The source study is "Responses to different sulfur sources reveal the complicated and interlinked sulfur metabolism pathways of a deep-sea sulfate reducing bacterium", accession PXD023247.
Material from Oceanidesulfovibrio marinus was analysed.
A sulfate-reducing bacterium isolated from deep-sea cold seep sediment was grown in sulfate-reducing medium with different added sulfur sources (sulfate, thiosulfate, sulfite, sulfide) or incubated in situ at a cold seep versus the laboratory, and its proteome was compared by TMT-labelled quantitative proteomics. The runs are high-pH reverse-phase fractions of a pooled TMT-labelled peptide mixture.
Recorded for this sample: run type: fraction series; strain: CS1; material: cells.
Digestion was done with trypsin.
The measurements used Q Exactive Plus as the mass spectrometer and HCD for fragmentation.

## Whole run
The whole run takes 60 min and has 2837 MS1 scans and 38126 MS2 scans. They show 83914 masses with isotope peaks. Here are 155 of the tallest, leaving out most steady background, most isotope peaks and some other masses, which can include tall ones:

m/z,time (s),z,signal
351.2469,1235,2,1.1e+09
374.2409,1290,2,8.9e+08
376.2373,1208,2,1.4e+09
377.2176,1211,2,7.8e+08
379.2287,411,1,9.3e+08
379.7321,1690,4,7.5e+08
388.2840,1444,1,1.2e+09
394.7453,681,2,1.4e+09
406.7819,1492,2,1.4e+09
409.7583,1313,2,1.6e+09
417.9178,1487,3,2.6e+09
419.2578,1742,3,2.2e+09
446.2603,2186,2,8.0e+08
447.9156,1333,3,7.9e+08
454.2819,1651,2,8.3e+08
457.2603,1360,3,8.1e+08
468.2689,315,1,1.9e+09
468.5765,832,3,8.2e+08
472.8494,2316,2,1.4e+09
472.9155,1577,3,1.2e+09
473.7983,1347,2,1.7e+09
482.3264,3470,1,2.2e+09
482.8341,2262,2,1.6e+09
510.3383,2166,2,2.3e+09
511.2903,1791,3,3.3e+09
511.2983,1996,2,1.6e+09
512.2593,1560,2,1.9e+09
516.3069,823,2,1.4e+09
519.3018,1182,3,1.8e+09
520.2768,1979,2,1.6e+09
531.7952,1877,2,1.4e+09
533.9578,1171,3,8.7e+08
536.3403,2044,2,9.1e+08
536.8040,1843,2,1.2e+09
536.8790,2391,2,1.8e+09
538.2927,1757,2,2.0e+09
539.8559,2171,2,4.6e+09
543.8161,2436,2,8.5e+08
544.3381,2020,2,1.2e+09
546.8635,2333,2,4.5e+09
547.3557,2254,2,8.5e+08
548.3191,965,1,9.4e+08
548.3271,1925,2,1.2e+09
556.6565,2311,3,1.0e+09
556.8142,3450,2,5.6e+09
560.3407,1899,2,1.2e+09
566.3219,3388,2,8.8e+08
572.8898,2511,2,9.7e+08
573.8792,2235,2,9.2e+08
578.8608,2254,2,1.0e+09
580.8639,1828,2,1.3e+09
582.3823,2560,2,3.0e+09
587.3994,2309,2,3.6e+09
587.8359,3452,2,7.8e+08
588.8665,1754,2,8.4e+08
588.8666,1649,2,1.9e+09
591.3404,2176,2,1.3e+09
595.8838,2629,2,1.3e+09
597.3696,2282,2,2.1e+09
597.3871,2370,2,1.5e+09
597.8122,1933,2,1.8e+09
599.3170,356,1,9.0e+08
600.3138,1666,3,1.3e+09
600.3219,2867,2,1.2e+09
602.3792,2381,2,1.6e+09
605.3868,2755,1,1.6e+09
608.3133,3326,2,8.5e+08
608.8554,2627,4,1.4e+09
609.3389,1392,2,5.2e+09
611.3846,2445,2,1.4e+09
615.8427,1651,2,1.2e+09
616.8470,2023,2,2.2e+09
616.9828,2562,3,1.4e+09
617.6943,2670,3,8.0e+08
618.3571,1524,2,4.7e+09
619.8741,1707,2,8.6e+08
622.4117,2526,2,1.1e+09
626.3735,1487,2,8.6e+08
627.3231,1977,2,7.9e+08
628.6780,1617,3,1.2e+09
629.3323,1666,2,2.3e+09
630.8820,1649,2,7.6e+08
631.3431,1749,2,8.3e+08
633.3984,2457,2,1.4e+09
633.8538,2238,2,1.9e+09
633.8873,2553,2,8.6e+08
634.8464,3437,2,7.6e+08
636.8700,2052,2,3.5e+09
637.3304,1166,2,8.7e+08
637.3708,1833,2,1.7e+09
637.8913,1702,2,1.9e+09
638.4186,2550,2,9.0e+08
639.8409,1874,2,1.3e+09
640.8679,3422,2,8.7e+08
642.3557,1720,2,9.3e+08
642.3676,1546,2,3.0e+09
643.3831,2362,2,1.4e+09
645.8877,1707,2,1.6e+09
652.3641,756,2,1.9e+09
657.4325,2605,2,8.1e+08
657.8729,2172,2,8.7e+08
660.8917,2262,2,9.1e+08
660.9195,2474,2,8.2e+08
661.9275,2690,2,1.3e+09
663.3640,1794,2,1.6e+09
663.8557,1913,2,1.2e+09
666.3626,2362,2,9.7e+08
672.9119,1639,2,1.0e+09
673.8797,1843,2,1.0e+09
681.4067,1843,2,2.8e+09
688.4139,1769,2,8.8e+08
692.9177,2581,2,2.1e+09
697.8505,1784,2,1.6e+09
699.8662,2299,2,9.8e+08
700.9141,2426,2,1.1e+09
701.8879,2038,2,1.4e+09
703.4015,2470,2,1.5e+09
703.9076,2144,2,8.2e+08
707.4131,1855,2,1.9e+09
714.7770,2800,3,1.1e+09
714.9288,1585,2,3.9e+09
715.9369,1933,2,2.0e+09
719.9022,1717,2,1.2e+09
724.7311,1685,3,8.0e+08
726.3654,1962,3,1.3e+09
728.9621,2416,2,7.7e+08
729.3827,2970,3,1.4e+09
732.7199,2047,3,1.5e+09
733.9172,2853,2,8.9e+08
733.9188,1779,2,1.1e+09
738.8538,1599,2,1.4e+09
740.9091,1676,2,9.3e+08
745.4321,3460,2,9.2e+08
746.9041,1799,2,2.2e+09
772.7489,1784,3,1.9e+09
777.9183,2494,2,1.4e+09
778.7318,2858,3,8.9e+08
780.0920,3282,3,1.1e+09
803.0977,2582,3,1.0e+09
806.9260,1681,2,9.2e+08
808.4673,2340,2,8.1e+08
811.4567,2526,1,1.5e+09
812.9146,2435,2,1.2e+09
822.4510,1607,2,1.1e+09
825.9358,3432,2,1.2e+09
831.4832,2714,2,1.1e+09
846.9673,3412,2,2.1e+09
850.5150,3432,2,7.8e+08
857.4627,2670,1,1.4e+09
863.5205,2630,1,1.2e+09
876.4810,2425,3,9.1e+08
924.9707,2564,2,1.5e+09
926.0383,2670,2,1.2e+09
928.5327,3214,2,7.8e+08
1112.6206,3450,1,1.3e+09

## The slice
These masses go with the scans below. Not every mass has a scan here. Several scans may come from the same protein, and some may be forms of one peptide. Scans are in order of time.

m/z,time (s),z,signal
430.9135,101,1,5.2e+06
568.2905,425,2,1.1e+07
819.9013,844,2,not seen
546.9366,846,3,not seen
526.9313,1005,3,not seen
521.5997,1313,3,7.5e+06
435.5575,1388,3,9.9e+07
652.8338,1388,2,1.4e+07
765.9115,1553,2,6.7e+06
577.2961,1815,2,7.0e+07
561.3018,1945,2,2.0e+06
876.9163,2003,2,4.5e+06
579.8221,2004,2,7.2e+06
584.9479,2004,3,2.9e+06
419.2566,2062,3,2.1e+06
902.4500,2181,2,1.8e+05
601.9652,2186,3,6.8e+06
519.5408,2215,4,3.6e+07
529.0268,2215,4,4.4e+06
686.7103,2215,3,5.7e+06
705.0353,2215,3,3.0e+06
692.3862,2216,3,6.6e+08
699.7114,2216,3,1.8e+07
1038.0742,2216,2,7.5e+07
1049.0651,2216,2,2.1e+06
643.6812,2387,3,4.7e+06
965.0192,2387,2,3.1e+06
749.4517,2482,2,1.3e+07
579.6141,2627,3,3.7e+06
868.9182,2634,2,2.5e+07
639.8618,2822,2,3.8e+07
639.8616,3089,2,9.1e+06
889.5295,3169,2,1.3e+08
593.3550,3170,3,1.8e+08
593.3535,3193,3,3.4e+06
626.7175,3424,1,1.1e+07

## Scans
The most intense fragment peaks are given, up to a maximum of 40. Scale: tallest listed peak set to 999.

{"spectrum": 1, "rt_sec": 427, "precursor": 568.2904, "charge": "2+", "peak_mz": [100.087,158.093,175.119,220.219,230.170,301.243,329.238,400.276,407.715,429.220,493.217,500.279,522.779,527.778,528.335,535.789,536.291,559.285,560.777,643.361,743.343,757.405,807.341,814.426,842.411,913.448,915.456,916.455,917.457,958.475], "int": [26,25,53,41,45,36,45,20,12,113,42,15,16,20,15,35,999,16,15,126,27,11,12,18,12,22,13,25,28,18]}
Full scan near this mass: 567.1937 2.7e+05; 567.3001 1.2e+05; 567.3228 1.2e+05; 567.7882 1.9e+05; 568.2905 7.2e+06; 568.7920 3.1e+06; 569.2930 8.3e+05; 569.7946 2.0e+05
Candidate: [+229.1629]-VAQDNGM[+15.9949]R
Conf.: 99%
Interpreted peaks: 175.12 (y1 +R) | 493.22 (y4 +NGM[+15.9949]) | 807.34 (y7 +AQD) | 329.24 (b1 +[+229.1629]-V) | 400.28 (b2 +A) | 528.34 (b3 +Q) | 643.36 (b4 +D) | 757.41 (b5 +N) | 814.43 (b6 +G) | 158.09 (y1-NH3) | 429.22 (y4-CH4SO) | 743.34 (y7-CH4SO) | 301.24 (a1) | 536.29 (p-CH4SO++) | 559.29 (p-H2O++) | 230.17 (whole tag)

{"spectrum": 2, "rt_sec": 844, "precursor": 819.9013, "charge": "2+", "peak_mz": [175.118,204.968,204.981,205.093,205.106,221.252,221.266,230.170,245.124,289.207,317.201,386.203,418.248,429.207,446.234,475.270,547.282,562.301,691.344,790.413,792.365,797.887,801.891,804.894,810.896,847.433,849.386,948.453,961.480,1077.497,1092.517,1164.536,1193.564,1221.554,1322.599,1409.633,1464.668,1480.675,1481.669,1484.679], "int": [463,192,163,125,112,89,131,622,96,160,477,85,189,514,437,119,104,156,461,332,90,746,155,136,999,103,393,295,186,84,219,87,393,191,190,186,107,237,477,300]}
Candidate: [+229.1629]-STGSEVGGGMTPSSR
Conf.: 99%
Interpreted peaks: 175.12 (y1 +R) | 446.23 (y4 +PSS) | 547.28 (y5 +T) | 792.37 (y8 +GGM) | 849.39 (y9 +G) | 948.45 (y10 +V) | 1077.50 (y11 +E) | 1164.54 (y12 +S) | 1221.55 (y13 +G) | 1322.60 (y14 +T) | 317.20 (b1 +[+229.1629]-S) | 418.25 (b2 +T) | 475.27 (b3 +G) | 562.30 (b4 +S) | 691.34 (b5 +E) | 790.41 (b6 +V) | 847.43 (b7 +G) | 961.48 (b9 +GG) | 1092.52 (b10 +M) | 1193.56 (b11 +T) | 1464.67 (b14 +PSS) | 245.12 (y2-NH3) | 429.21 (y4-NH3) | 289.21 (a1) | 810.90 (p-H2O++) | 230.17 (whole tag)

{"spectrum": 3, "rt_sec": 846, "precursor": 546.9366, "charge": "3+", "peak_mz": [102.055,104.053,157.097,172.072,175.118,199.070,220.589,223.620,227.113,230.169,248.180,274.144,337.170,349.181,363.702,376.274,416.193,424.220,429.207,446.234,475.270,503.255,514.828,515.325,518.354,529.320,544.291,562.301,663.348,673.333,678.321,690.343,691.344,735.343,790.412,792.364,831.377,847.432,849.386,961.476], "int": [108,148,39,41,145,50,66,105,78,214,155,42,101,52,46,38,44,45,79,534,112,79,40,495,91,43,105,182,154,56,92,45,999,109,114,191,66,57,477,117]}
The same neutral mass as scan 2, in a different charge state and at about the same time. The peaks in common include that scan's b5, b6, b7, b9, y1, y4, y8 and y9.
Candidate: [+229.1629]-STGSEVGGGMTPSSR
Conf.: 99%
Interpreted peaks: 175.12 (y1 +R) | 349.18 (y3 +SS) | 446.23 (y4 +P) | 223.62 (y4++) | 274.14 (y5++ +T) | 678.32 (y6 +M) | 735.34 (y7 +G) | 792.36 (y8 +G) | 849.39 (y9 +G) | 475.27 (b3 +[+229.1629]-STG) | 562.30 (b4 +S) | 691.34 (b5 +E) | 790.41 (b6 +V) | 847.43 (b7 +G) | 961.48 (b9 +GG) | 429.21 (y4-NH3) | 831.38 (y9-H2O) | 416.19 (y9-H2O++) | 544.29 (b4-H2O) | 673.33 (b5-H2O) | 663.35 (a5) | 157.10 (internal VG) | 172.07 (internal GGG) | 102.06 (imm(E)) | 104.05 (imm(M)) | 230.17 (whole tag)

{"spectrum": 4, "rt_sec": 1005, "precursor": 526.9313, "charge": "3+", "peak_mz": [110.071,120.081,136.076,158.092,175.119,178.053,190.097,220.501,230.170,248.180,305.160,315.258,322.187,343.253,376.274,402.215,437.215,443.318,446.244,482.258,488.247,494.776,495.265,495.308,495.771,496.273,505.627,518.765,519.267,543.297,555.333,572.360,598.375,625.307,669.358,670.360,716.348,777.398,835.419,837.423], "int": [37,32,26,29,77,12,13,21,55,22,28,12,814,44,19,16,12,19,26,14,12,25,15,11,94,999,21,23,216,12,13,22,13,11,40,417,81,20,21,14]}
Candidate: [+229.1629]-TDPYALHTEM[+15.9949]R
Conf.: 45%
Interpreted peaks: 175.12 (y1 +R) | 437.22 (y7++) | 446.24 (b2 +[+229.1629]-TD) | 543.30 (b3 +P) | 777.40 (b5 +YA) | 158.09 (y1-NH3) | 488.25 (y4-CH4SO) | 625.31 (y5-CH4SO) | 110.07 (imm(H)) | 136.08 (imm(Y)) | 230.17 (whole tag)

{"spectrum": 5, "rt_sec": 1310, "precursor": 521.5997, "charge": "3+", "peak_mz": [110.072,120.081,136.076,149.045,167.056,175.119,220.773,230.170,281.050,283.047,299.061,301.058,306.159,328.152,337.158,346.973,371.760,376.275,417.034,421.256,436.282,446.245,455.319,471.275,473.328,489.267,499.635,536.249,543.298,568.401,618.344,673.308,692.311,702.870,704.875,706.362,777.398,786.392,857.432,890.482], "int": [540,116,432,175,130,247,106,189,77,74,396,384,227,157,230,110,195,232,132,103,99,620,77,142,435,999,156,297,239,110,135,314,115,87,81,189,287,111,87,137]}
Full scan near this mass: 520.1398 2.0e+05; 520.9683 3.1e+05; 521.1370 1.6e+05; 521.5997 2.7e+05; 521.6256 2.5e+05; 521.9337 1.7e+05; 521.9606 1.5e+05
Candidate: [+229.1629]-TDPYALHTEMR
Conf.: 99%
Interpreted peaks: 175.12 (y1 +R) | 306.16 (y2 +M) | 536.25 (y4 +TE) | 673.31 (y5 +H) | 337.16 (y5++) | 786.39 (y6 +L) | 857.43 (y7 +A) | 446.25 (b2 +[+229.1629]-TD) | 543.30 (b3 +P) | 706.36 (b4 +Y) | 777.40 (b5 +A) | 890.48 (b6 +L) | 328.15 (y5-H2O++) | 110.07 (imm(H)) | 136.08 (imm(Y)) | 230.17 (whole tag)

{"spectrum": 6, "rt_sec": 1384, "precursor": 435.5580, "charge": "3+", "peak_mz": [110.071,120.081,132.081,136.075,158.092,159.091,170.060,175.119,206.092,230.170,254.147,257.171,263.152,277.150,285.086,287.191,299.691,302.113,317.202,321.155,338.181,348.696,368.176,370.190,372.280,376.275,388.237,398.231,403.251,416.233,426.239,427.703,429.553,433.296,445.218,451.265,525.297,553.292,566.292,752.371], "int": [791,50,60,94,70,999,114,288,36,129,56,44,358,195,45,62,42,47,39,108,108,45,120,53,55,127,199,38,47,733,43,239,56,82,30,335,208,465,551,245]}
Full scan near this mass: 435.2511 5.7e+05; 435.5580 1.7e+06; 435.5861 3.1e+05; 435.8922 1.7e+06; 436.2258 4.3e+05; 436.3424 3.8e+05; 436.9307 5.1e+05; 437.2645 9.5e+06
Candidate: [+229.1629]-GEHWDIYR
Conf.: 99%
Interpreted peaks: 175.12 (y1 +R) | 338.18 (y2 +Y) | 451.27 (y3 +I) | 566.29 (y4 +D) | 752.37 (y5 +W) | 445.22 (y6++ +H) | 287.19 (b1 +[+229.1629]-G) | 416.23 (b2 +E) | 553.29 (b3 +H) | 277.15 (b3++) | 370.19 (b4++ +W) | 427.70 (b5++ +D) | 158.09 (y1-NH3) | 321.16 (y2-NH3) | 368.18 (y5-NH3++) | 388.24 (a2) | 525.30 (a3) | 429.55 (p-H2O+++) | 302.11 (internal WD) | 110.07 (imm(H)) | 136.08 (imm(Y)) | 159.09 (imm(W)) | 230.17 (whole tag)

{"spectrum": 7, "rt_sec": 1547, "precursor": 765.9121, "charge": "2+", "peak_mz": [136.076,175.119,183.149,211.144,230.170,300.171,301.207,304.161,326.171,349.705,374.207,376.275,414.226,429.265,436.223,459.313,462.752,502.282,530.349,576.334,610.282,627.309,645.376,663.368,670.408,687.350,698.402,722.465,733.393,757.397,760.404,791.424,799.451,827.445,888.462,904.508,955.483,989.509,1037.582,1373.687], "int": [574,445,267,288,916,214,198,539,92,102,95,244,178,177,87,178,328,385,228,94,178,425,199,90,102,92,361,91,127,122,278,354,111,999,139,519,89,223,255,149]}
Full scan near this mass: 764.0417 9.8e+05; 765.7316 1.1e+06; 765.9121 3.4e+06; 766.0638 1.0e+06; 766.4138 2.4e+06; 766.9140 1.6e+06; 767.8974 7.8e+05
Candidate: [+229.1629]-AQFSQIPPEER
Conf.: 99%
Interpreted peaks: 175.12 (y1 +R) | 304.16 (y2 +E) | 627.31 (y5 +PPE) | 955.48 (y8 +SQI) | 301.21 (b1 +[+229.1629]-A) | 429.27 (b2 +Q) | 576.33 (b3 +F) | 663.37 (b4 +S) | 791.42 (b5 +Q) | 904.51 (b6 +I) | 610.28 (y5-NH3) | 757.40 (p-NH3++) | 230.17 (whole tag)

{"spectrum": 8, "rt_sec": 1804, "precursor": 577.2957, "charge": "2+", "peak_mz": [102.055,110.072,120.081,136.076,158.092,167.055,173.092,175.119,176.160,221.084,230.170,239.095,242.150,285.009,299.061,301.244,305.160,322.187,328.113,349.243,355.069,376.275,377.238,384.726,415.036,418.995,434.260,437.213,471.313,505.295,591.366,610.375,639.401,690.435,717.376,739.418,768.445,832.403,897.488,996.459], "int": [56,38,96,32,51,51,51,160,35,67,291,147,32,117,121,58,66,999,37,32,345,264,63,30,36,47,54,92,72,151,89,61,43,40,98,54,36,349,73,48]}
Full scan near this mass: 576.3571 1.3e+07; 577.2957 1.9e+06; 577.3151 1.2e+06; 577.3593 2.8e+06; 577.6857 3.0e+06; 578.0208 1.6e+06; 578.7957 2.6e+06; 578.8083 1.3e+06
Candidate: [+229.1629]-FGAPDDFR
Conf.: 99%
Interpreted peaks: 175.12 (y1 +R) | 322.19 (y2 +F) | 437.21 (y3 +D) | 377.24 (b1 +[+229.1629]-F) | 434.26 (b2 +G) | 505.30 (b3 +A) | 717.38 (b5 +PD) | 832.40 (b6 +D) | 158.09 (y1-NH3) | 305.16 (y2-NH3) | 349.24 (a1) | 328.11 (internal PDD) | 120.08 (imm(F)) | 230.17 (whole tag)

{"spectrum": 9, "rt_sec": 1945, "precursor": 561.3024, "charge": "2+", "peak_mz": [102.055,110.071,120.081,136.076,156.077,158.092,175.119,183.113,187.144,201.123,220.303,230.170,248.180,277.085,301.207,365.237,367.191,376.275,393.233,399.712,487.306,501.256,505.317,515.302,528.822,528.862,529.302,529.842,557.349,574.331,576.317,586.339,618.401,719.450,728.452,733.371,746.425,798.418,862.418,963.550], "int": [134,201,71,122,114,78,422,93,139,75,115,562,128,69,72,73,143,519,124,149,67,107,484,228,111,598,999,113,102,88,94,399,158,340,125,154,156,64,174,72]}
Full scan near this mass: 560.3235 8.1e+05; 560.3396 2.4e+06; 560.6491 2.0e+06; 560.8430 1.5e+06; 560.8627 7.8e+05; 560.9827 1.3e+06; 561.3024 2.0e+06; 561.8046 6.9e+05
Candidate: [+229.1629]-VLDGWM[+15.9949]R
Conf.: 90%
Interpreted peaks: 175.12 (y1 +R) | 557.35 (b3 +[+229.1629]-VLD) | 158.09 (y1-NH3) | 501.26 (y4-CH4SO) | 529.30 (p-CH4SO++) | 230.17 (whole tag)
Probable second peptide in the scan: [+229.1629]-AVDAM[+15.9949]EVTLEK[+229.1629], charge 3, m/z 560.65; its peaks: 376.28 (y1) | 505.32 (y2) | 515.30 (b3) | 586.34 (b4) | 618.40 (y3) | 719.45 (y4) | 733.37 (b5) | 862.42 (b6)

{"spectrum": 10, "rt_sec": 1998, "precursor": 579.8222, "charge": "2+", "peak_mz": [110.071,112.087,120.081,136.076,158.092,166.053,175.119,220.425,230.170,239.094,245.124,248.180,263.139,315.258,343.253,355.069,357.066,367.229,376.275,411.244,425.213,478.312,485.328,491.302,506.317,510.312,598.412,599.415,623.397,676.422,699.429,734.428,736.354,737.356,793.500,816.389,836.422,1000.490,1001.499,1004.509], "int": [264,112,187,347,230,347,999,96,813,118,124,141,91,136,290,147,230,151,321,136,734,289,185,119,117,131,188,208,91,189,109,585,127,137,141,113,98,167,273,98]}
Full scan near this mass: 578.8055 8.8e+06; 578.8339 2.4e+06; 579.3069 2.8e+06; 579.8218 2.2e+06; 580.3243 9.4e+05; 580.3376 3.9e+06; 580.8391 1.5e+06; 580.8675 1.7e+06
Candidate: [+229.1629]-LYLDYSR
Conf.: 85%
Interpreted peaks: 175.12 (y1 +R) | 425.21 (y3 +YS) | 816.39 (y6 +YLD) | 343.25 (b1 +[+229.1629]-L) | 506.32 (b2 +Y) | 734.43 (b4 +LD) | 158.09 (y1-NH3) | 245.12 (y2-NH3) | 315.26 (a1) | 112.09 (imm(R-NH3)) | 136.08 (imm(Y)) | 230.17 (whole tag)

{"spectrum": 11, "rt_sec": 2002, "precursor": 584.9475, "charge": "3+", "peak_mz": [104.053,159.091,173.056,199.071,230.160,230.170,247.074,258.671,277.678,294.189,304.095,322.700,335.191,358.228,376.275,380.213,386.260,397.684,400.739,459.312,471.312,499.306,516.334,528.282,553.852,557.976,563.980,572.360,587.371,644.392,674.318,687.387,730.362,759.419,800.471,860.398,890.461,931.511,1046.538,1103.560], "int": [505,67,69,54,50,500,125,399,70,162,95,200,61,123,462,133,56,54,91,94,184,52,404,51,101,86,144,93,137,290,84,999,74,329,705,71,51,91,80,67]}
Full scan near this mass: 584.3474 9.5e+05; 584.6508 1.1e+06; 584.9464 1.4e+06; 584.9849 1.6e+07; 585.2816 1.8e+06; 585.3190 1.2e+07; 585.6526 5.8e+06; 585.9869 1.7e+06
Candidate: [+229.1629]-EEGEWVPNM[+15.9949]FGGR
Conf.: 90%
Interpreted peaks: 397.68 (y7++) | 674.32 (b4) | 860.40 (b5 +W) | 730.36 (y7-CH4SO) | 104.05 (imm(M)) | 159.09 (imm(W)) | 230.17 (whole tag)

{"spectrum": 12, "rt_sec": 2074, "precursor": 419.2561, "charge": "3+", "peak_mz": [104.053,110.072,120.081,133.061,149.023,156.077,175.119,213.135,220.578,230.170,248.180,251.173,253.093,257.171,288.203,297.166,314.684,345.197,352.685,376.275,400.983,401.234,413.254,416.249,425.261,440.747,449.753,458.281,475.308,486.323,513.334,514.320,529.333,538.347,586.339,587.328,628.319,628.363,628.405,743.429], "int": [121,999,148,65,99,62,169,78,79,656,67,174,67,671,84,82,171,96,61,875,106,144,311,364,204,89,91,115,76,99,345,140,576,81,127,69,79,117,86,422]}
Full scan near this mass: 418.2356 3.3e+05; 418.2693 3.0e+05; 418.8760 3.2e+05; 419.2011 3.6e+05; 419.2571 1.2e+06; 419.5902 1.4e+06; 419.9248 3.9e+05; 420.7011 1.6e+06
Candidate: no confident match

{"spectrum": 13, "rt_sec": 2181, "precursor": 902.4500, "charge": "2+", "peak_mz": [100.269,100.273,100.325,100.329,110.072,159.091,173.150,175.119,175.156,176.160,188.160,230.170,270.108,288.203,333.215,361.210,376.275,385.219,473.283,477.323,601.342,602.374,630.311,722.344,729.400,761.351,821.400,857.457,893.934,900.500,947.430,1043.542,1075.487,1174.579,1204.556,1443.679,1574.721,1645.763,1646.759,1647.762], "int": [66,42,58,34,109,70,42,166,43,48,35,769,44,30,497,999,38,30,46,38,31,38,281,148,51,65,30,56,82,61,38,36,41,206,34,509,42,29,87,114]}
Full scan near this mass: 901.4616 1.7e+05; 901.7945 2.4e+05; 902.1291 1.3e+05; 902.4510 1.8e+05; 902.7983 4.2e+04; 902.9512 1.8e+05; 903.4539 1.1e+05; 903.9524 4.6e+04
Candidate: [+229.1629]-MPGDMWQQQANLR
Conf.: 99%
Interpreted peaks: 175.12 (y1 +R) | 288.20 (y2 +L) | 473.28 (y4 +AN) | 601.34 (y5 +Q) | 729.40 (y6 +Q) | 857.46 (y7 +Q) | 1043.54 (y8 +W) | 1174.58 (y9 +M) | 1443.68 (y12 +PGD) | 722.34 (y12++) | 361.21 (b1 +[+229.1629]-M) | 630.31 (b4 +PGD) | 761.35 (b5 +M) | 947.43 (b6 +W) | 1075.49 (b7 +Q) | 385.22 (y3-NH3) | 333.22 (a1) | 893.93 (p-NH3++) | 270.11 (internal PGD) | 159.09 (imm(W)) | 230.17 (whole tag)

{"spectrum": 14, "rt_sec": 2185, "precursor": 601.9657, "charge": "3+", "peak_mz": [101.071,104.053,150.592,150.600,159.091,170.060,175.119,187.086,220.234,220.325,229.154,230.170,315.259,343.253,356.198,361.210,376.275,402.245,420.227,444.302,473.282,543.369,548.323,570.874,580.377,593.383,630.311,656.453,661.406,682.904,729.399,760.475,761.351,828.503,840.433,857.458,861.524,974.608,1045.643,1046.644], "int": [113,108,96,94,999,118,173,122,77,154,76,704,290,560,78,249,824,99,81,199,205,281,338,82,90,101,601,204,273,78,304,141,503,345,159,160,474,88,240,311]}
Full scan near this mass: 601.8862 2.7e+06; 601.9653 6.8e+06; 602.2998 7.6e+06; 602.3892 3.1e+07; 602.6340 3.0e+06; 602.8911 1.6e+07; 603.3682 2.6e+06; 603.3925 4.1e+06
The same neutral mass as scan 13, in a different charge state and at about the same time. The peaks in common include that scan's b1, b4, b5, y1, y4, y6 and y7.
Candidate: [+229.1629]-MPGDMWQQQANLR
Conf.: 99%
Interpreted peaks: 175.12 (y1 +R) | 402.25 (y3 +NL) | 473.28 (y4 +A) | 729.40 (y6 +QQ) | 857.46 (y7 +Q) | 361.21 (b1 +[+229.1629]-M) | 630.31 (b4 +PGD) | 761.35 (b5 +M) | 840.43 (y7-NH3) | 101.07 (imm(Q)) | 104.05 (imm(M)) | 159.09 (imm(W)) | 230.17 (whole tag)

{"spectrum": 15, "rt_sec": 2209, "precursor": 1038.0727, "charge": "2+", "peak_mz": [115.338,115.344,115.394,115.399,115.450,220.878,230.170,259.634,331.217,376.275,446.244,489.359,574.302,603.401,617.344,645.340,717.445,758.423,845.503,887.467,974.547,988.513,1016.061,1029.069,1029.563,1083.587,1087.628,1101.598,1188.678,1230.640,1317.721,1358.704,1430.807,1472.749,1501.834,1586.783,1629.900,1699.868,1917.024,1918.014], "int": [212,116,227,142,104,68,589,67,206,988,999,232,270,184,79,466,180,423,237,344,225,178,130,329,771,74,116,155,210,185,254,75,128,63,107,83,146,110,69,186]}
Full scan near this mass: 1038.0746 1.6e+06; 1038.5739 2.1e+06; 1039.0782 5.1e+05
Candidate: [+229.1629]-TDQAIETLEQNNIK[+229.1629]
Conf.: 99%
Interpreted peaks: 376.28 (y1 +K[+229.1629]) | 489.36 (y2 +I) | 603.40 (y3 +N) | 717.45 (y4 +N) | 845.50 (y5 +Q) | 974.55 (y6 +E) | 1087.63 (y7 +L) | 1188.68 (y8 +T) | 1317.72 (y9 +E) | 1430.81 (y10 +I) | 1501.83 (y11 +A) | 1629.90 (y12 +Q) | 331.22 (b1 +[+229.1629]-T) | 446.24 (b2 +D) | 574.30 (b3 +Q) | 645.34 (b4 +A) | 758.42 (b5 +I) | 887.47 (b6 +E) | 988.51 (b7 +T) | 1101.60 (b8 +L) | 1230.64 (b9 +E) | 1358.70 (b10 +Q) | 1472.75 (b11 +N) | 1586.78 (b12 +N) | 1699.87 (b13 +I) | 1083.59 (b8-H2O) | 617.34 (a4) | 1029.07 (p-H2O++) | 1029.56 (p-NH3++) | 230.17 (whole tag)

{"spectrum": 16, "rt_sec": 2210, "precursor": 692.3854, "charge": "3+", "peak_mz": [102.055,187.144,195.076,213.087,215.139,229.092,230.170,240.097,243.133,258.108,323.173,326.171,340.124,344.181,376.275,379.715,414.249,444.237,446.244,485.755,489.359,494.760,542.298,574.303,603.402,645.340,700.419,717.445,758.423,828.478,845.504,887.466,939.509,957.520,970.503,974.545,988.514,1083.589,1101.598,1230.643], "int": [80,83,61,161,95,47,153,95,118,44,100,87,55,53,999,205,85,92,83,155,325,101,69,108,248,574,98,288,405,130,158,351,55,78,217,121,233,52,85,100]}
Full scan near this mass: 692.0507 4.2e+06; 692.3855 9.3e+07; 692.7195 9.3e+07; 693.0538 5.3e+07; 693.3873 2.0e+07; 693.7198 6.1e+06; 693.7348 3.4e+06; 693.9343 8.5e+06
Same neutral mass as scan 15, in a different charge state and at about the same time. Recurring here: scan 15's b8, b9, y1, y2, y3, y4, y5 and y6.
Candidate: [+229.1629]-TDQAIETLEQNNIK[+229.1629]
Conf.: 99%
Interpreted peaks: 376.28 (y1 +K[+229.1629]) | 489.36 (y2 +I) | 603.40 (y3 +N) | 717.45 (y4 +N) | 845.50 (y5 +Q) | 974.55 (y6 +E) | 446.24 (b2 +[+229.1629]-TD) | 574.30 (b3 +Q) | 645.34 (b4 +A) | 758.42 (b5 +I) | 887.47 (b6 +E) | 988.51 (b7 +T) | 1101.60 (b8 +L) | 1230.64 (b9 +E) | 700.42 (y4-NH3) | 828.48 (y5-NH3) | 957.52 (y6-NH3) | 970.50 (b7-H2O) | 1083.59 (b8-H2O) | 187.14 (internal TL-CO) | 215.14 (internal TL) | 229.09 (internal NN) | 240.10 (internal EQ-H2O) | 243.13 (internal IE) | 258.11 (internal EQ) | 326.17 (internal IET-H2O) | 344.18 (internal IET) | 102.06 (imm(E)) | 230.17 (whole tag)

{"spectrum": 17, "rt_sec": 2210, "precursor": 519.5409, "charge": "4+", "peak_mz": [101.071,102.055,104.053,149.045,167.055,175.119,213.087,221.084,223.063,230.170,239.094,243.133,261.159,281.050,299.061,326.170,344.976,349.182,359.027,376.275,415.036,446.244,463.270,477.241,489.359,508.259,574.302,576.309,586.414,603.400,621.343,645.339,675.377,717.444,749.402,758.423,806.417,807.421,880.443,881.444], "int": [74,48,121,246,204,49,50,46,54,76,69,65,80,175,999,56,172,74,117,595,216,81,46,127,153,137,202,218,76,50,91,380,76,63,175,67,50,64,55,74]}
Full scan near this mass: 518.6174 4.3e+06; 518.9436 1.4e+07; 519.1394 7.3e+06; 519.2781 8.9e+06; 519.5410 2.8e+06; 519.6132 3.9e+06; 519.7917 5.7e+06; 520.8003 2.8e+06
The same neutral mass as scan 16, at another charge and at about the same time. Recurring here: that scan's b2, b3, b4, b5, y1, y2, y3 and y4.
Candidate: [+229.1629]-TDQAIETLEQNNIK[+229.1629]
Conf.: 99%
Interpreted peaks: 376.28 (y1 +K[+229.1629]) | 489.36 (y2 +I) | 603.40 (y3 +N) | 717.44 (y4 +N) | 446.24 (b2 +[+229.1629]-TD) | 574.30 (b3 +Q) | 645.34 (b4 +A) | 758.42 (b5 +I) | 101.07 (imm(Q)) | 102.06 (imm(E)) | 230.17 (whole tag)
Probable second peptide in the scan: [+229.1629]-YDLQMVVQSSR, charge 3, m/z 518.94; its peaks: 175.12 (y1) | 349.18 (y3) | 477.24 (y4) | 508.26 (b2) | 576.31 (y5) | 621.34 (b3) | 675.38 (y6) | 749.40 (b4) | 806.42 (y7) | 880.44 (b5)

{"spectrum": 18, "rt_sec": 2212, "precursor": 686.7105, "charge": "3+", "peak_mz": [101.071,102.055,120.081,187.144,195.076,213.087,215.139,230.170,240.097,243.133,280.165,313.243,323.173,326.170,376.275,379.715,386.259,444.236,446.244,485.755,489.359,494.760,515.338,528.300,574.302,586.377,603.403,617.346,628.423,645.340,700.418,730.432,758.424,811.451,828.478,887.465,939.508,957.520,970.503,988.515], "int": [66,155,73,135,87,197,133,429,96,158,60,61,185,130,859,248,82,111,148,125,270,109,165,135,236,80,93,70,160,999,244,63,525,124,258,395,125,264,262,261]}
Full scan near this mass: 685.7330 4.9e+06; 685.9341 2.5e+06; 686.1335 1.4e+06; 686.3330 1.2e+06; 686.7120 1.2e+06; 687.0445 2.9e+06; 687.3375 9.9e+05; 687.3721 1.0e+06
Against scan 15, the neutral mass is about 17.02 Da lighter. The peaks in common include scan 15's b3, b4, b5, b6, b7, y1, y2 and y3. Shifted by that mass: that scan's y4 to 700.42, y5 to 828.48, y6 to 957.52.
Candidate: [+229.1629]-TDQAIETLEQN[-17.0265]NIK[+229.1629]
Conf.: 65%
Lower-ranked matches: [+229.1629]-TDQAIETLEQ[-17.0265]NNIK[+229.1629], probability 5%; [+229.1629]-TDQAIETLEQNN[-17.0265]IK[+229.1629], probability 5%
Positional isomers that this scan does not fully resolve.
Interpreted peaks (first sequence): 376.28 (y1 +K[+229.1629]) | 489.36 (y2 +I) | 603.40 (y3 +N) | 700.42 (y4 +N[-17.0265]) | 828.48 (y5 +Q) | 957.52 (y6 +E) | 446.24 (b2 +[+229.1629]-TD) | 574.30 (b3 +Q) | 645.34 (b4 +A) | 758.42 (b5 +I) | 887.47 (b6 +E) | 988.52 (b7 +T) | 586.38 (y3-NH3) | 811.45 (y5-NH3) | 939.51 (y6-H2O) | 970.50 (b7-H2O) | 617.35 (a4) | 730.43 (a5) | 187.14 (internal TL-CO) | 215.14 (internal TL) | 243.13 (internal IE) | 101.07 (imm(Q)) | 102.06 (imm(E)) | 230.17 (whole tag)

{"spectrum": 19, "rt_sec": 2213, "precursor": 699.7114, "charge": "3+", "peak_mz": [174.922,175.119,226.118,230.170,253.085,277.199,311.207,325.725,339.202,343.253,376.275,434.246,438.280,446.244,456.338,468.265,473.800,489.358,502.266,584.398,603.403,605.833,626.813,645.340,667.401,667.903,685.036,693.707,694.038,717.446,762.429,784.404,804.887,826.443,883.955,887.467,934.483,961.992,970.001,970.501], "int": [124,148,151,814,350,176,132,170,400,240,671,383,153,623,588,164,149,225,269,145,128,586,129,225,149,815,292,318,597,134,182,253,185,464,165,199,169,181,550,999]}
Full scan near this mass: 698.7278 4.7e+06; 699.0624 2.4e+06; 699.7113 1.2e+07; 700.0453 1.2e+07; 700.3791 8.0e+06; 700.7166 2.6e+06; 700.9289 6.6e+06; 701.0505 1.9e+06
Against scan 17, this peptide measures about 21.98 Da heavier. Recurring here: scan 17's b2, b4, y1, y2, y3 and y4.
Candidate: [+229.1629]-TDQAIETLEQNNIK[+229.1629] with a sodium ion in place of a proton (+21.982 Da) (unlocalised)
Conf.: 90%
Interpreted peaks: 376.28 (y1 +K[+229.1629]) | 489.36 (y2 +I) | 603.40 (y3 +N) | 717.45 (y4 +N) | 605.83 (y8++) | 826.44 (y12++) | 883.96 (y13++ +D) | 446.24 (b2 +[+229.1629]-TD) | 645.34 (b4 +QA) | 887.47 (b6 +IE) | 970.50 (b7-H2O) | 693.71 (p-H2O+++) | 694.04 (p-NH3+++) | 230.17 (whole tag)

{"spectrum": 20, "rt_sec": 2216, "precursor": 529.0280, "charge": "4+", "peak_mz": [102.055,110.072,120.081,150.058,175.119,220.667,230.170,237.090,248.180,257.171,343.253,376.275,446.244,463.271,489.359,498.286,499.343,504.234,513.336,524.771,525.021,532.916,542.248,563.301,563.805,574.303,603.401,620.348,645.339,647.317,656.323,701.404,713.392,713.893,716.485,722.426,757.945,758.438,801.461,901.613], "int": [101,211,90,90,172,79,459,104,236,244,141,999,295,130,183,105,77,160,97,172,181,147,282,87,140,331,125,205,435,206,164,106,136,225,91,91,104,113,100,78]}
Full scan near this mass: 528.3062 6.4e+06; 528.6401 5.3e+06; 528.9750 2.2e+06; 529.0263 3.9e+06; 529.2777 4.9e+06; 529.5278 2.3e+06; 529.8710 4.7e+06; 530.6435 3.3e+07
Against scan 17, this peptide measures about 37.95 Da heavier. The peaks in common include scan 17's b2, b3, b4, y1, y2 and y3.
Candidate: [+229.1629]-TDQAIETLEQNNIK[+229.1629] with a calcium ion in place of two protons (+37.947 Da) (unlocalised)
Conf.: 90%
Interpreted peaks: 376.28 (y1 +K[+229.1629]) | 489.36 (y2 +I) | 603.40 (y3 +N) | 446.24 (b2 +[+229.1629]-TD) | 574.30 (b3 +Q) | 645.34 (b4 +A) | 524.77 (p-NH3++++) | 102.06 (imm(E)) | 230.17 (whole tag) | 525.02 (p-NH3++++ isotope)

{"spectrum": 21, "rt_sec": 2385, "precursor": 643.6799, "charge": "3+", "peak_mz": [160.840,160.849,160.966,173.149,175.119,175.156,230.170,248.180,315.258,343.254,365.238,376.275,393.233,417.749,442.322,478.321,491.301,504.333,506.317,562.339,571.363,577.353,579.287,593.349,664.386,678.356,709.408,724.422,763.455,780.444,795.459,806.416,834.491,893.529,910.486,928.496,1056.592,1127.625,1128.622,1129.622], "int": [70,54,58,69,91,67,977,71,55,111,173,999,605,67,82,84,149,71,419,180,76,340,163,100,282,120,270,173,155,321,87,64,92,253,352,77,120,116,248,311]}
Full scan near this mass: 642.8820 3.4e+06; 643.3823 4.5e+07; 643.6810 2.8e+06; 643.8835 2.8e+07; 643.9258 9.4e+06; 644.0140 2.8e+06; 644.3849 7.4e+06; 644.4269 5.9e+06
Candidate: [+229.1629]-TYVAVASTTQVADFAR
Conf.: 90%
Interpreted peaks: 175.12 (y1 +R) | 579.29 (y5) | 678.36 (y6 +V) | 806.42 (y7 +Q) | 593.35 (b3 +[+229.1629]-TYV) | 664.39 (b4 +A) | 763.46 (b5 +V) | 834.49 (b6 +A) | 230.17 (whole tag)
Probable second peptide in the scan: [+229.1629]-YLAFADK[+229.1629], charge 2, m/z 643.38; its peaks: 376.28 (y1) | 491.30 (y2) | 506.32 (b2) | 562.34 (y3) | 577.35 (b3) | 709.41 (y4) | 724.42 (b4) | 780.44 (y5) | 795.46 (b5) | 893.53 (y6) | 910.49 (b6)

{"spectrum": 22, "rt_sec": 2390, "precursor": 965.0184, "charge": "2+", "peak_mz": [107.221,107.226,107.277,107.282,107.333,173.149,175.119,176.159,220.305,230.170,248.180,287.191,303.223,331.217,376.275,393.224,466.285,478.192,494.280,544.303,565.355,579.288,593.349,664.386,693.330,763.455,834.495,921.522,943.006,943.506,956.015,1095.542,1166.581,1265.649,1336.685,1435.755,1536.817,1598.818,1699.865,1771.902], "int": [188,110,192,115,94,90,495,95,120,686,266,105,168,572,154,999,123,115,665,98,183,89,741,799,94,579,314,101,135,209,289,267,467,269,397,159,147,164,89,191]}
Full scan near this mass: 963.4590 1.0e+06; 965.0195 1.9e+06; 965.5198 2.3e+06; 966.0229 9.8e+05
Same neutral mass as scan 21, in a different charge state and at about the same time. Recurring here: scan 21's b3, b4, b5, b6, y1 and y5.
Candidate: [+229.1629]-TYVAVASTTQVADFAR
Conf.: 99%
Interpreted peaks: 175.12 (y1 +R) | 393.22 (y3 +FA) | 579.29 (y5 +AD) | 1095.54 (y10) | 1166.58 (y11 +A) | 1265.65 (y12 +V) | 1336.69 (y13 +A) | 1435.76 (y14 +V) | 1598.82 (y15 +Y) | 331.22 (b1 +[+229.1629]-T) | 494.28 (b2 +Y) | 593.35 (b3 +V) | 664.39 (b4 +A) | 763.46 (b5 +V) | 834.50 (b6 +A) | 921.52 (b7 +S) | 1536.82 (b13) | 303.22 (a1) | 466.29 (a2) | 565.36 (a3) | 956.02 (p-H2O++) | 230.17 (whole tag)

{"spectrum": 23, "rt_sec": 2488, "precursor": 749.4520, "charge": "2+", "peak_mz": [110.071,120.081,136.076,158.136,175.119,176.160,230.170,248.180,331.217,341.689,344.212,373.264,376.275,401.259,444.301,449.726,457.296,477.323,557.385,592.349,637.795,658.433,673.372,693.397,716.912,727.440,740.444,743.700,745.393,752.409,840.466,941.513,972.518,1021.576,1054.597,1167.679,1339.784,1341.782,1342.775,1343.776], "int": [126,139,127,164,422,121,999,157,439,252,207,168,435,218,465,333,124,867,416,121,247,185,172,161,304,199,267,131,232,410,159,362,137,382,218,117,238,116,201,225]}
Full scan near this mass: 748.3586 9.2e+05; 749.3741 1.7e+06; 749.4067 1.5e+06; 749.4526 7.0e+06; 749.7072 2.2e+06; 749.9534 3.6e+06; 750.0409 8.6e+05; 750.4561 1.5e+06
Candidate: [+229.1629]-TIITFTDTK[+229.1629]
Conf.: 99%
Interpreted peaks: 376.28 (y1 +K[+229.1629]) | 477.32 (y2 +T) | 592.35 (y3 +D) | 693.40 (y4 +T) | 840.47 (y5 +F) | 941.51 (y6 +T) | 1054.60 (y7 +I) | 1167.68 (y8 +I) | 331.22 (b1 +[+229.1629]-T) | 444.30 (b2 +I) | 557.39 (b3 +I) | 658.43 (b4 +T) | 1021.58 (b7 +FTD) | 740.44 (p-H2O++) | 120.08 (imm(F)) | 230.17 (whole tag)

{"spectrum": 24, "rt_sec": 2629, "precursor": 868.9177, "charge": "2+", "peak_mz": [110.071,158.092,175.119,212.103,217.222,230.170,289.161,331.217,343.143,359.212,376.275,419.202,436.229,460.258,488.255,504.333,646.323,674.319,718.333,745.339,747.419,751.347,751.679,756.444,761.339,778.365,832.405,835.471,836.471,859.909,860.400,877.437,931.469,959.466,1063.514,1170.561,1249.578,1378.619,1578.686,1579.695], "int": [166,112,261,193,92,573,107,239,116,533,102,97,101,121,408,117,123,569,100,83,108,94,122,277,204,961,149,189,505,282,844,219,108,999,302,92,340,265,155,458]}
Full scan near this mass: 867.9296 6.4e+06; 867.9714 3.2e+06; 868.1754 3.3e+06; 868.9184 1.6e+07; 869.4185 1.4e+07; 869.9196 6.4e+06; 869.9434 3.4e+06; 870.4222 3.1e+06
Candidate: [+229.1629]-EEGEWVPNMFGGR
Conf.: 99%
Interpreted peaks: 175.12 (y1 +R) | 289.16 (y3 +GG) | 436.23 (y4 +F) | 778.37 (y7 +PNM) | 877.44 (y8 +V) | 1063.51 (y9 +W) | 1249.58 (y11 +GE) | 1378.62 (y12 +E) | 359.21 (b1 +[+229.1629]-E) | 488.26 (b2 +E) | 674.32 (b4 +GE) | 860.40 (b5 +W) | 959.47 (b6 +V) | 1170.56 (b8 +PN) | 158.09 (y1-NH3) | 419.20 (y4-NH3) | 761.34 (y7-NH3) | 331.22 (a1) | 460.26 (a2) | 646.32 (a4) | 832.41 (a5) | 931.47 (a6) | 859.91 (p-H2O++) | 212.10 (internal PN) | 343.14 (internal PNM) | 230.17 (whole tag)

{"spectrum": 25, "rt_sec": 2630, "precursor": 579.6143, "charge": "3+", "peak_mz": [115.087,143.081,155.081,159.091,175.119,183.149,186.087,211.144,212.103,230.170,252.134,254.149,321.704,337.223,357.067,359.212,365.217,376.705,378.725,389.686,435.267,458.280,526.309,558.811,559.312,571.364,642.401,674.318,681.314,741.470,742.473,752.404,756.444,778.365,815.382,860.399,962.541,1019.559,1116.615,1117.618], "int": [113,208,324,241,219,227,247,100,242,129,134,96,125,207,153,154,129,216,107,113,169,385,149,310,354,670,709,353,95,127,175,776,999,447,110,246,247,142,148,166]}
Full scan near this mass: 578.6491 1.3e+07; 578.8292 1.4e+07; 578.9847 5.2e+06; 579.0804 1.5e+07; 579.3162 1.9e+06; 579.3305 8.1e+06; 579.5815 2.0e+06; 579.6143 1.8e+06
Same neutral mass as scan 24, in a different charge state and at about the same time. Recurring here: scan 24's b1, b4, b5, y1 and y7.
Candidate: [+229.1629]-EEGEWVPNMFGGR
Conf.: 99%
Interpreted peaks: 175.12 (y1 +R) | 681.31 (y6) | 778.37 (y7 +P) | 389.69 (y7++) | 359.21 (b1 +[+229.1629]-E) | 674.32 (b4 +EGE) | 860.40 (b5 +W) | 159.09 (imm(W)) | 230.17 (whole tag)
Probable second peptide in the scan: [+229.1629]-EVLANLAAANPGPLPETHLR, charge 4, m/z 578.83; its peaks: 458.28 (b2) | 526.31 (y4) | 571.36 (b3) | 642.40 (b4) | 752.40 (y6) | 756.44 (b5) | 962.54 (y8) | 1019.56 (y9) | 1116.62 (y10)

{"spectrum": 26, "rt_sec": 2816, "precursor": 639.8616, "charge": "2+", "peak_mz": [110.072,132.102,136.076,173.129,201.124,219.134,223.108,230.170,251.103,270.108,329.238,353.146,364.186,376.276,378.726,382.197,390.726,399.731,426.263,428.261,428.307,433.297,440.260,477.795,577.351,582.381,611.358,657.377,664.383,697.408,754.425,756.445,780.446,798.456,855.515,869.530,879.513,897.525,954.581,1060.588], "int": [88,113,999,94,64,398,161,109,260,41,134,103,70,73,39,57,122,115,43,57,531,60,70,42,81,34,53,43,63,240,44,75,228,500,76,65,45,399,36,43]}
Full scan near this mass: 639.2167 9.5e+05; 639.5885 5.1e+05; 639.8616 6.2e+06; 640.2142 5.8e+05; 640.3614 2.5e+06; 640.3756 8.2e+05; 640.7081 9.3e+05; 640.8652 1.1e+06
Candidate: [+229.1629]-VVPGDTVYSL
Conf.: 99%
Interpreted peaks: 132.10 (y1 +L) | 219.13 (y2 +S) | 382.20 (y3 +Y) | 329.24 (b1 +[+229.1629]-V) | 428.31 (b2 +V) | 582.38 (b4 +PG) | 697.41 (b5 +D) | 798.46 (b6 +T) | 897.53 (b7 +V) | 1060.59 (b8 +Y) | 201.12 (y2-H2O) | 364.19 (y3-H2O) | 780.45 (b6-H2O) | 879.51 (b7-H2O) | 869.53 (a7) | 223.11 (internal YS-CO) | 251.10 (internal YS) | 270.11 (internal PGD) | 136.08 (imm(Y)) | 230.17 (whole tag)
Probable second peptide in the scan: [+229.1629]-QGEIVVVMGLSGSGK[+229.1629], charge 3, m/z 640.38; its peaks: 376.28 (y1) | 433.30 (y2) | 577.35 (y4) | 657.38 (b4) | 664.38 (y5) | 756.45 (b5) | 855.52 (b6) | 954.58 (b7)

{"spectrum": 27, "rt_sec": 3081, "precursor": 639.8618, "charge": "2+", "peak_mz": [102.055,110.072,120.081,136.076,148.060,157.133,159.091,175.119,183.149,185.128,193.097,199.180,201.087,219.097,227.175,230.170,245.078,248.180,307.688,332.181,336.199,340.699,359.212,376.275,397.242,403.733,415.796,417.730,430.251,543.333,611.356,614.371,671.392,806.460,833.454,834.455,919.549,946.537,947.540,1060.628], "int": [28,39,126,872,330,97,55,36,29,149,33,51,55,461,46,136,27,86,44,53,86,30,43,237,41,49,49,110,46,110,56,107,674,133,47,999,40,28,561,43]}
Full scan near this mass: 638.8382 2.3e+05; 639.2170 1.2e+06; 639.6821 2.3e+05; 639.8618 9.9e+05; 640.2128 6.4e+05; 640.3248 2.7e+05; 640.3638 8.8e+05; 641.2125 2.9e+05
Candidate: [+229.1629]-EALAGYLLAE
Conf.: 99%
Interpreted peaks: 148.06 (y1 +E) | 219.10 (y2 +A) | 332.18 (y3 +L) | 359.21 (b1 +[+229.1629]-E) | 430.25 (b2 +A) | 543.33 (b3 +L) | 614.37 (b4 +A) | 671.39 (b5 +G) | 834.46 (b6 +Y) | 947.54 (b7 +L) | 1060.63 (b8 +L) | 201.09 (y2-H2O) | 806.46 (a6) | 919.55 (a7) | 157.13 (internal AL-CO) | 185.13 (internal AL) | 199.18 (internal LL-CO) | 227.18 (internal LL) | 102.06 (imm(E)) | 136.08 (imm(Y)) | 230.17 (whole tag)

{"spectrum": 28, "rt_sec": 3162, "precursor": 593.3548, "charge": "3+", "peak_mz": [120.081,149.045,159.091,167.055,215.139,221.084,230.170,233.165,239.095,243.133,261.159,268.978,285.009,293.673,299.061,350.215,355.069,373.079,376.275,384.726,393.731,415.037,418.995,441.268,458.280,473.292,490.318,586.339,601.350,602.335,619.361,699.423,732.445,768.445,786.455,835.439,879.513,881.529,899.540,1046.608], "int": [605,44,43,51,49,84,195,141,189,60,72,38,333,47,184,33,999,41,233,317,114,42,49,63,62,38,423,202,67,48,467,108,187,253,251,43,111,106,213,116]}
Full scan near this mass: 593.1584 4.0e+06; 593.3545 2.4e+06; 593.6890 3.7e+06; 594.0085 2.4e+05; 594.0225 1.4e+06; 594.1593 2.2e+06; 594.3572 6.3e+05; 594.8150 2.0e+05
Candidate: [+229.1629]-VEQISIFLENK[+229.1629]
Conf.: 99%
Interpreted peaks: 376.28 (y1 +K[+229.1629]) | 490.32 (y2 +N) | 619.36 (y3 +E) | 732.45 (y4 +L) | 879.51 (y5 +F) | 458.28 (b2 +[+229.1629]-VE) | 586.34 (b3 +Q) | 699.42 (b4 +I) | 786.46 (b5 +S) | 899.54 (b6 +I) | 1046.61 (b7 +F) | 473.29 (y2-NH3) | 601.35 (y3-H2O) | 602.34 (y3-NH3) | 768.45 (b5-H2O) | 881.53 (b6-H2O) | 215.14 (internal LE-CO) | 233.17 (internal IF-CO) | 243.13 (internal LE) | 261.16 (internal IF) | 120.08 (imm(F)) | 230.17 (whole tag)

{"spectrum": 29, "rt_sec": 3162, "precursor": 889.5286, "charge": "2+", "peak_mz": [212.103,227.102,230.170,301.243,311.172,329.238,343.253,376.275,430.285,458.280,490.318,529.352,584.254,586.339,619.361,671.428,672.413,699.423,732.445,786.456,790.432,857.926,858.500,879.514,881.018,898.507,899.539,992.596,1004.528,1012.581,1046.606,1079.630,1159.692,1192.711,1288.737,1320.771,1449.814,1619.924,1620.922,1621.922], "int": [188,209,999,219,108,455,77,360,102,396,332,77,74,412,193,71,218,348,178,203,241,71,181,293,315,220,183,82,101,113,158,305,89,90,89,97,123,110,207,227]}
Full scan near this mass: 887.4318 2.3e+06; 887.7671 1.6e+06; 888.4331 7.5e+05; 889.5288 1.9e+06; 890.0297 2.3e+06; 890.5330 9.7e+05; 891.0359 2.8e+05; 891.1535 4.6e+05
The same neutral mass as scan 28, at another charge and at about the same time. Shared peaks include scan 28's b5, b6, b7, y1, y2, y3, y4 and y5.
Candidate: [+229.1629]-VEQISIFLENK[+229.1629]
Conf.: 99%
Interpreted peaks: 376.28 (y1 +K[+229.1629]) | 490.32 (y2 +N) | 619.36 (y3 +E) | 732.45 (y4 +L) | 879.51 (y5 +F) | 992.60 (y6 +I) | 1079.63 (y7 +S) | 1192.71 (y8 +I) | 1320.77 (y9 +Q) | 1449.81 (y10 +E) | 329.24 (b1 +[+229.1629]-V) | 458.28 (b2 +E) | 586.34 (b3 +Q) | 699.42 (b4 +I) | 786.46 (b5 +S) | 899.54 (b6 +I) | 1046.61 (b7 +F) | 1159.69 (b8 +L) | 1288.74 (b9 +E) | 301.24 (a1) | 430.29 (a2) | 671.43 (a4) | 881.02 (p-NH3++) | 230.17 (whole tag)

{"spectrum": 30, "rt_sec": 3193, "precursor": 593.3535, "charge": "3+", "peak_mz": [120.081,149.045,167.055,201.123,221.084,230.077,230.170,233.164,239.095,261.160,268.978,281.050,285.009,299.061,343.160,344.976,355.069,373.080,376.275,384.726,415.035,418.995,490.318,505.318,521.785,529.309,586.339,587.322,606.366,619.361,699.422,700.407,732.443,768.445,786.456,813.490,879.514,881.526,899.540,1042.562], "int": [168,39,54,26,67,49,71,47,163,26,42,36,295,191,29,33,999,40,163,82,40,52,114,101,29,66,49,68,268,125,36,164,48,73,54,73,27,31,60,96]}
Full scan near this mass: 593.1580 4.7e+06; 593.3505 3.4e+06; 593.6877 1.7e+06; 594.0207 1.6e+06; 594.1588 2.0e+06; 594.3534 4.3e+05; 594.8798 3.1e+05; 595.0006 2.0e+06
The same precursor as scan 28. Shared peaks include scan 28's b4, b5, b6, y1, y2, y3, y4 and y5.
Candidate: [+229.1629]-VEQISIFLENK[+229.1629]
Conf.: 99%
Interpreted peaks: 376.28 (y1 +K[+229.1629]) | 490.32 (y2 +N) | 619.36 (y3 +E) | 732.44 (y4 +L) | 879.51 (y5 +F) | 586.34 (b3 +[+229.1629]-VEQ) | 699.42 (b4 +I) | 786.46 (b5 +S) | 899.54 (b6 +I) | 768.45 (b5-H2O) | 881.53 (b6-H2O) | 120.08 (imm(F)) | 230.17 (whole tag)

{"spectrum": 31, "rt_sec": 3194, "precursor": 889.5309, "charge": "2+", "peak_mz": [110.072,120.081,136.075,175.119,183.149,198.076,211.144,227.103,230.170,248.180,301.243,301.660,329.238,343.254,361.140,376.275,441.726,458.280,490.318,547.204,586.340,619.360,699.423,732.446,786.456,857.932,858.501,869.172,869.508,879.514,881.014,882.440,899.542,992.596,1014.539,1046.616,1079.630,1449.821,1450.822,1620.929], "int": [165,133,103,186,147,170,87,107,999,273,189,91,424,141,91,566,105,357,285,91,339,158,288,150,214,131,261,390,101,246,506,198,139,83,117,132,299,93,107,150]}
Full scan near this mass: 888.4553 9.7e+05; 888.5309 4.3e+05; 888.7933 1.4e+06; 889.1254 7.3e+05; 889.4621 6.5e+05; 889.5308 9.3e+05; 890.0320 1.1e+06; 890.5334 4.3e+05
Same precursor as scan 29. The peaks in common include that scan's y1, y2, y3, y4, y5, y6, y7 and y10.
Candidate: [+229.1629]-VEQISIFLENK[+229.1629]
Conf.: 99%
Interpreted peaks: 376.28 (y1 +K[+229.1629]) | 490.32 (y2 +N) | 619.36 (y3 +E) | 732.45 (y4 +L) | 879.51 (y5 +F) | 992.60 (y6 +I) | 1079.63 (y7 +S) | 1449.82 (y10 +EQI) | 329.24 (b1 +[+229.1629]-V) | 458.28 (b2 +E) | 586.34 (b3 +Q) | 699.42 (b4 +I) | 786.46 (b5 +S) | 899.54 (b6 +I) | 1046.62 (b7 +F) | 301.24 (a1) | 881.01 (p-NH3++) | 120.08 (imm(F)) | 230.17 (whole tag) | 1450.82 (y10 isotope)

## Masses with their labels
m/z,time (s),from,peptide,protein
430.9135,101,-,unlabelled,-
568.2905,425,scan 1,[+229.1629]-VAQDNGM[+15.9949]R,rpsK
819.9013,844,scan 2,[+229.1629]-STGSEVGGGMTPSSR,ABC transporter substrate-binding protein (A0A6P1ZQC5)
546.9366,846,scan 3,[+229.1629]-STGSEVGGGMTPSSR,ABC transporter substrate-binding protein (A0A6P1ZQC5)
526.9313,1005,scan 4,[+229.1629]-TDPYALHTEM[+15.9949]R (only a guess),"glgB, if the peptide is right"
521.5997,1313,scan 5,[+229.1629]-TDPYALHTEMR,glgB
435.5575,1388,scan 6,[+229.1629]-GEHWDIYR,glgB
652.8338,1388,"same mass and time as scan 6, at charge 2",[+229.1629]-GEHWDIYR,glgB
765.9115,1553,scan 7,[+229.1629]-AQFSQIPPEER,ABC transporter substrate-binding protein (A0A6P1ZQC5)
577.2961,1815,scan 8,[+229.1629]-FGAPDDFR,glgB
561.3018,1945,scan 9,[+229.1629]-VLDGWM[+15.9949]R,ABC transporter substrate-binding protein (A0A6P1ZQC5)
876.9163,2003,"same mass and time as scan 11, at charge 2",[+229.1629]-EEGEWVPNM[+15.9949]FGGR,glgB
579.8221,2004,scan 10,[+229.1629]-LYLDYSR,glgB
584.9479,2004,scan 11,[+229.1629]-EEGEWVPNM[+15.9949]FGGR,glgB
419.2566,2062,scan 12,unlabelled,-
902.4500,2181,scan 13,[+229.1629]-MPGDMWQQQANLR,glgB
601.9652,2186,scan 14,[+229.1629]-MPGDMWQQQANLR,glgB
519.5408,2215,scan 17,[+229.1629]-TDQAIETLEQNNIK[+229.1629],ACT domain-containing protein (A0A6P1ZK42)
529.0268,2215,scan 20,"[+229.1629]-TDQAIETLEQNNIK[+229.1629] and a calcium ion in place of two protons (+37.947 Da), position not fixed by the fragments",ACT domain-containing protein (A0A6P1ZK42)
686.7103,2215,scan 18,[+229.1629]-TDQAIETLEQN[-17.0265]NIK[+229.1629] (uncertain),"ACT domain-containing protein (A0A6P1ZK42), if the peptide is right"
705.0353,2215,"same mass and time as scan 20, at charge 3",[+229.1629]-TDQAIETLEQNNIK[+229.1629] with a calcium ion in place of two protons (+37.947 Da); the site is not settled,ACT domain-containing protein (A0A6P1ZK42)
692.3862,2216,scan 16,[+229.1629]-TDQAIETLEQNNIK[+229.1629],ACT domain-containing protein (A0A6P1ZK42)
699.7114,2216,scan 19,"[+229.1629]-TDQAIETLEQNNIK[+229.1629] and a sodium ion in place of a proton (+21.982 Da), position not fixed by the fragments",ACT domain-containing protein (A0A6P1ZK42)
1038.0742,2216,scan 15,[+229.1629]-TDQAIETLEQNNIK[+229.1629],ACT domain-containing protein (A0A6P1ZK42)
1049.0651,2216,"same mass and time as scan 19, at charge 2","[+229.1629]-TDQAIETLEQNNIK[+229.1629], carrying a sodium ion in place of a proton (+21.982 Da) at an undetermined site",ACT domain-containing protein (A0A6P1ZK42)
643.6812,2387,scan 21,[+229.1629]-TYVAVASTTQVADFAR,ABC transporter substrate-binding protein (A0A6P1ZQC5)
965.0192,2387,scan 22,[+229.1629]-TYVAVASTTQVADFAR,ABC transporter substrate-binding protein (A0A6P1ZQC5)
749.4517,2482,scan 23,[+229.1629]-TIITFTDTK[+229.1629],rpsK
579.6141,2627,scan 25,[+229.1629]-EEGEWVPNMFGGR,glgB
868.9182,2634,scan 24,[+229.1629]-EEGEWVPNMFGGR,glgB
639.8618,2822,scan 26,[+229.1629]-VVPGDTVYSL,ACT domain-containing protein (A0A6P1ZK42)
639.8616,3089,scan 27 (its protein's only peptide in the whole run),[+229.1629]-EALAGYLLAE,C-type cytochrome (A0ABX6NFC9) (rests on one peptide)
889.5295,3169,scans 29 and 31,[+229.1629]-VEQISIFLENK[+229.1629],ACT domain-containing protein (A0A6P1ZK42)
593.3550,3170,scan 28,[+229.1629]-VEQISIFLENK[+229.1629],ACT domain-containing protein (A0A6P1ZK42)
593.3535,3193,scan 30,[+229.1629]-VEQISIFLENK[+229.1629],ACT domain-containing protein (A0A6P1ZK42)
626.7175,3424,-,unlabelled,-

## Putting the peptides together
- Scans 1 and 23: 2 peptides of Small ribosomal subunit protein uS11 (rpsK, A0A6P1ZCP9). These scans cover residues 30-38 and 73-80 of its 129 residues.
- Scans 2, 3, 7, 9, 21 and 22: 4 peptides of ABC transporter substrate-binding protein (DQK91_02325, A0A6P1ZQC5). These scans cover residues 31-46, 174-191 and 224-238 of its 317 residues.
- Scans 5, 6, 8, 10, 11, 13, 14, 24 and 25: 6 peptides of 1,4-alpha-glucan branching enzyme GlgB (glgB, A0ABX6ND94). These scans cover residues 20-27, 107-117, 220-227, 319-338 and 447-459 of its 644 residues. Scan 4 may belong here too.
- Scans 15, 16, 17, 19, 20, 26, 28, 29, 30 and 31: 3 peptides of ACT domain-containing protein (DQK91_07130, A0A6P1ZK42). These scans cover residues 3-13 and 120-143 of its 143 residues. Scan 18 may belong here too.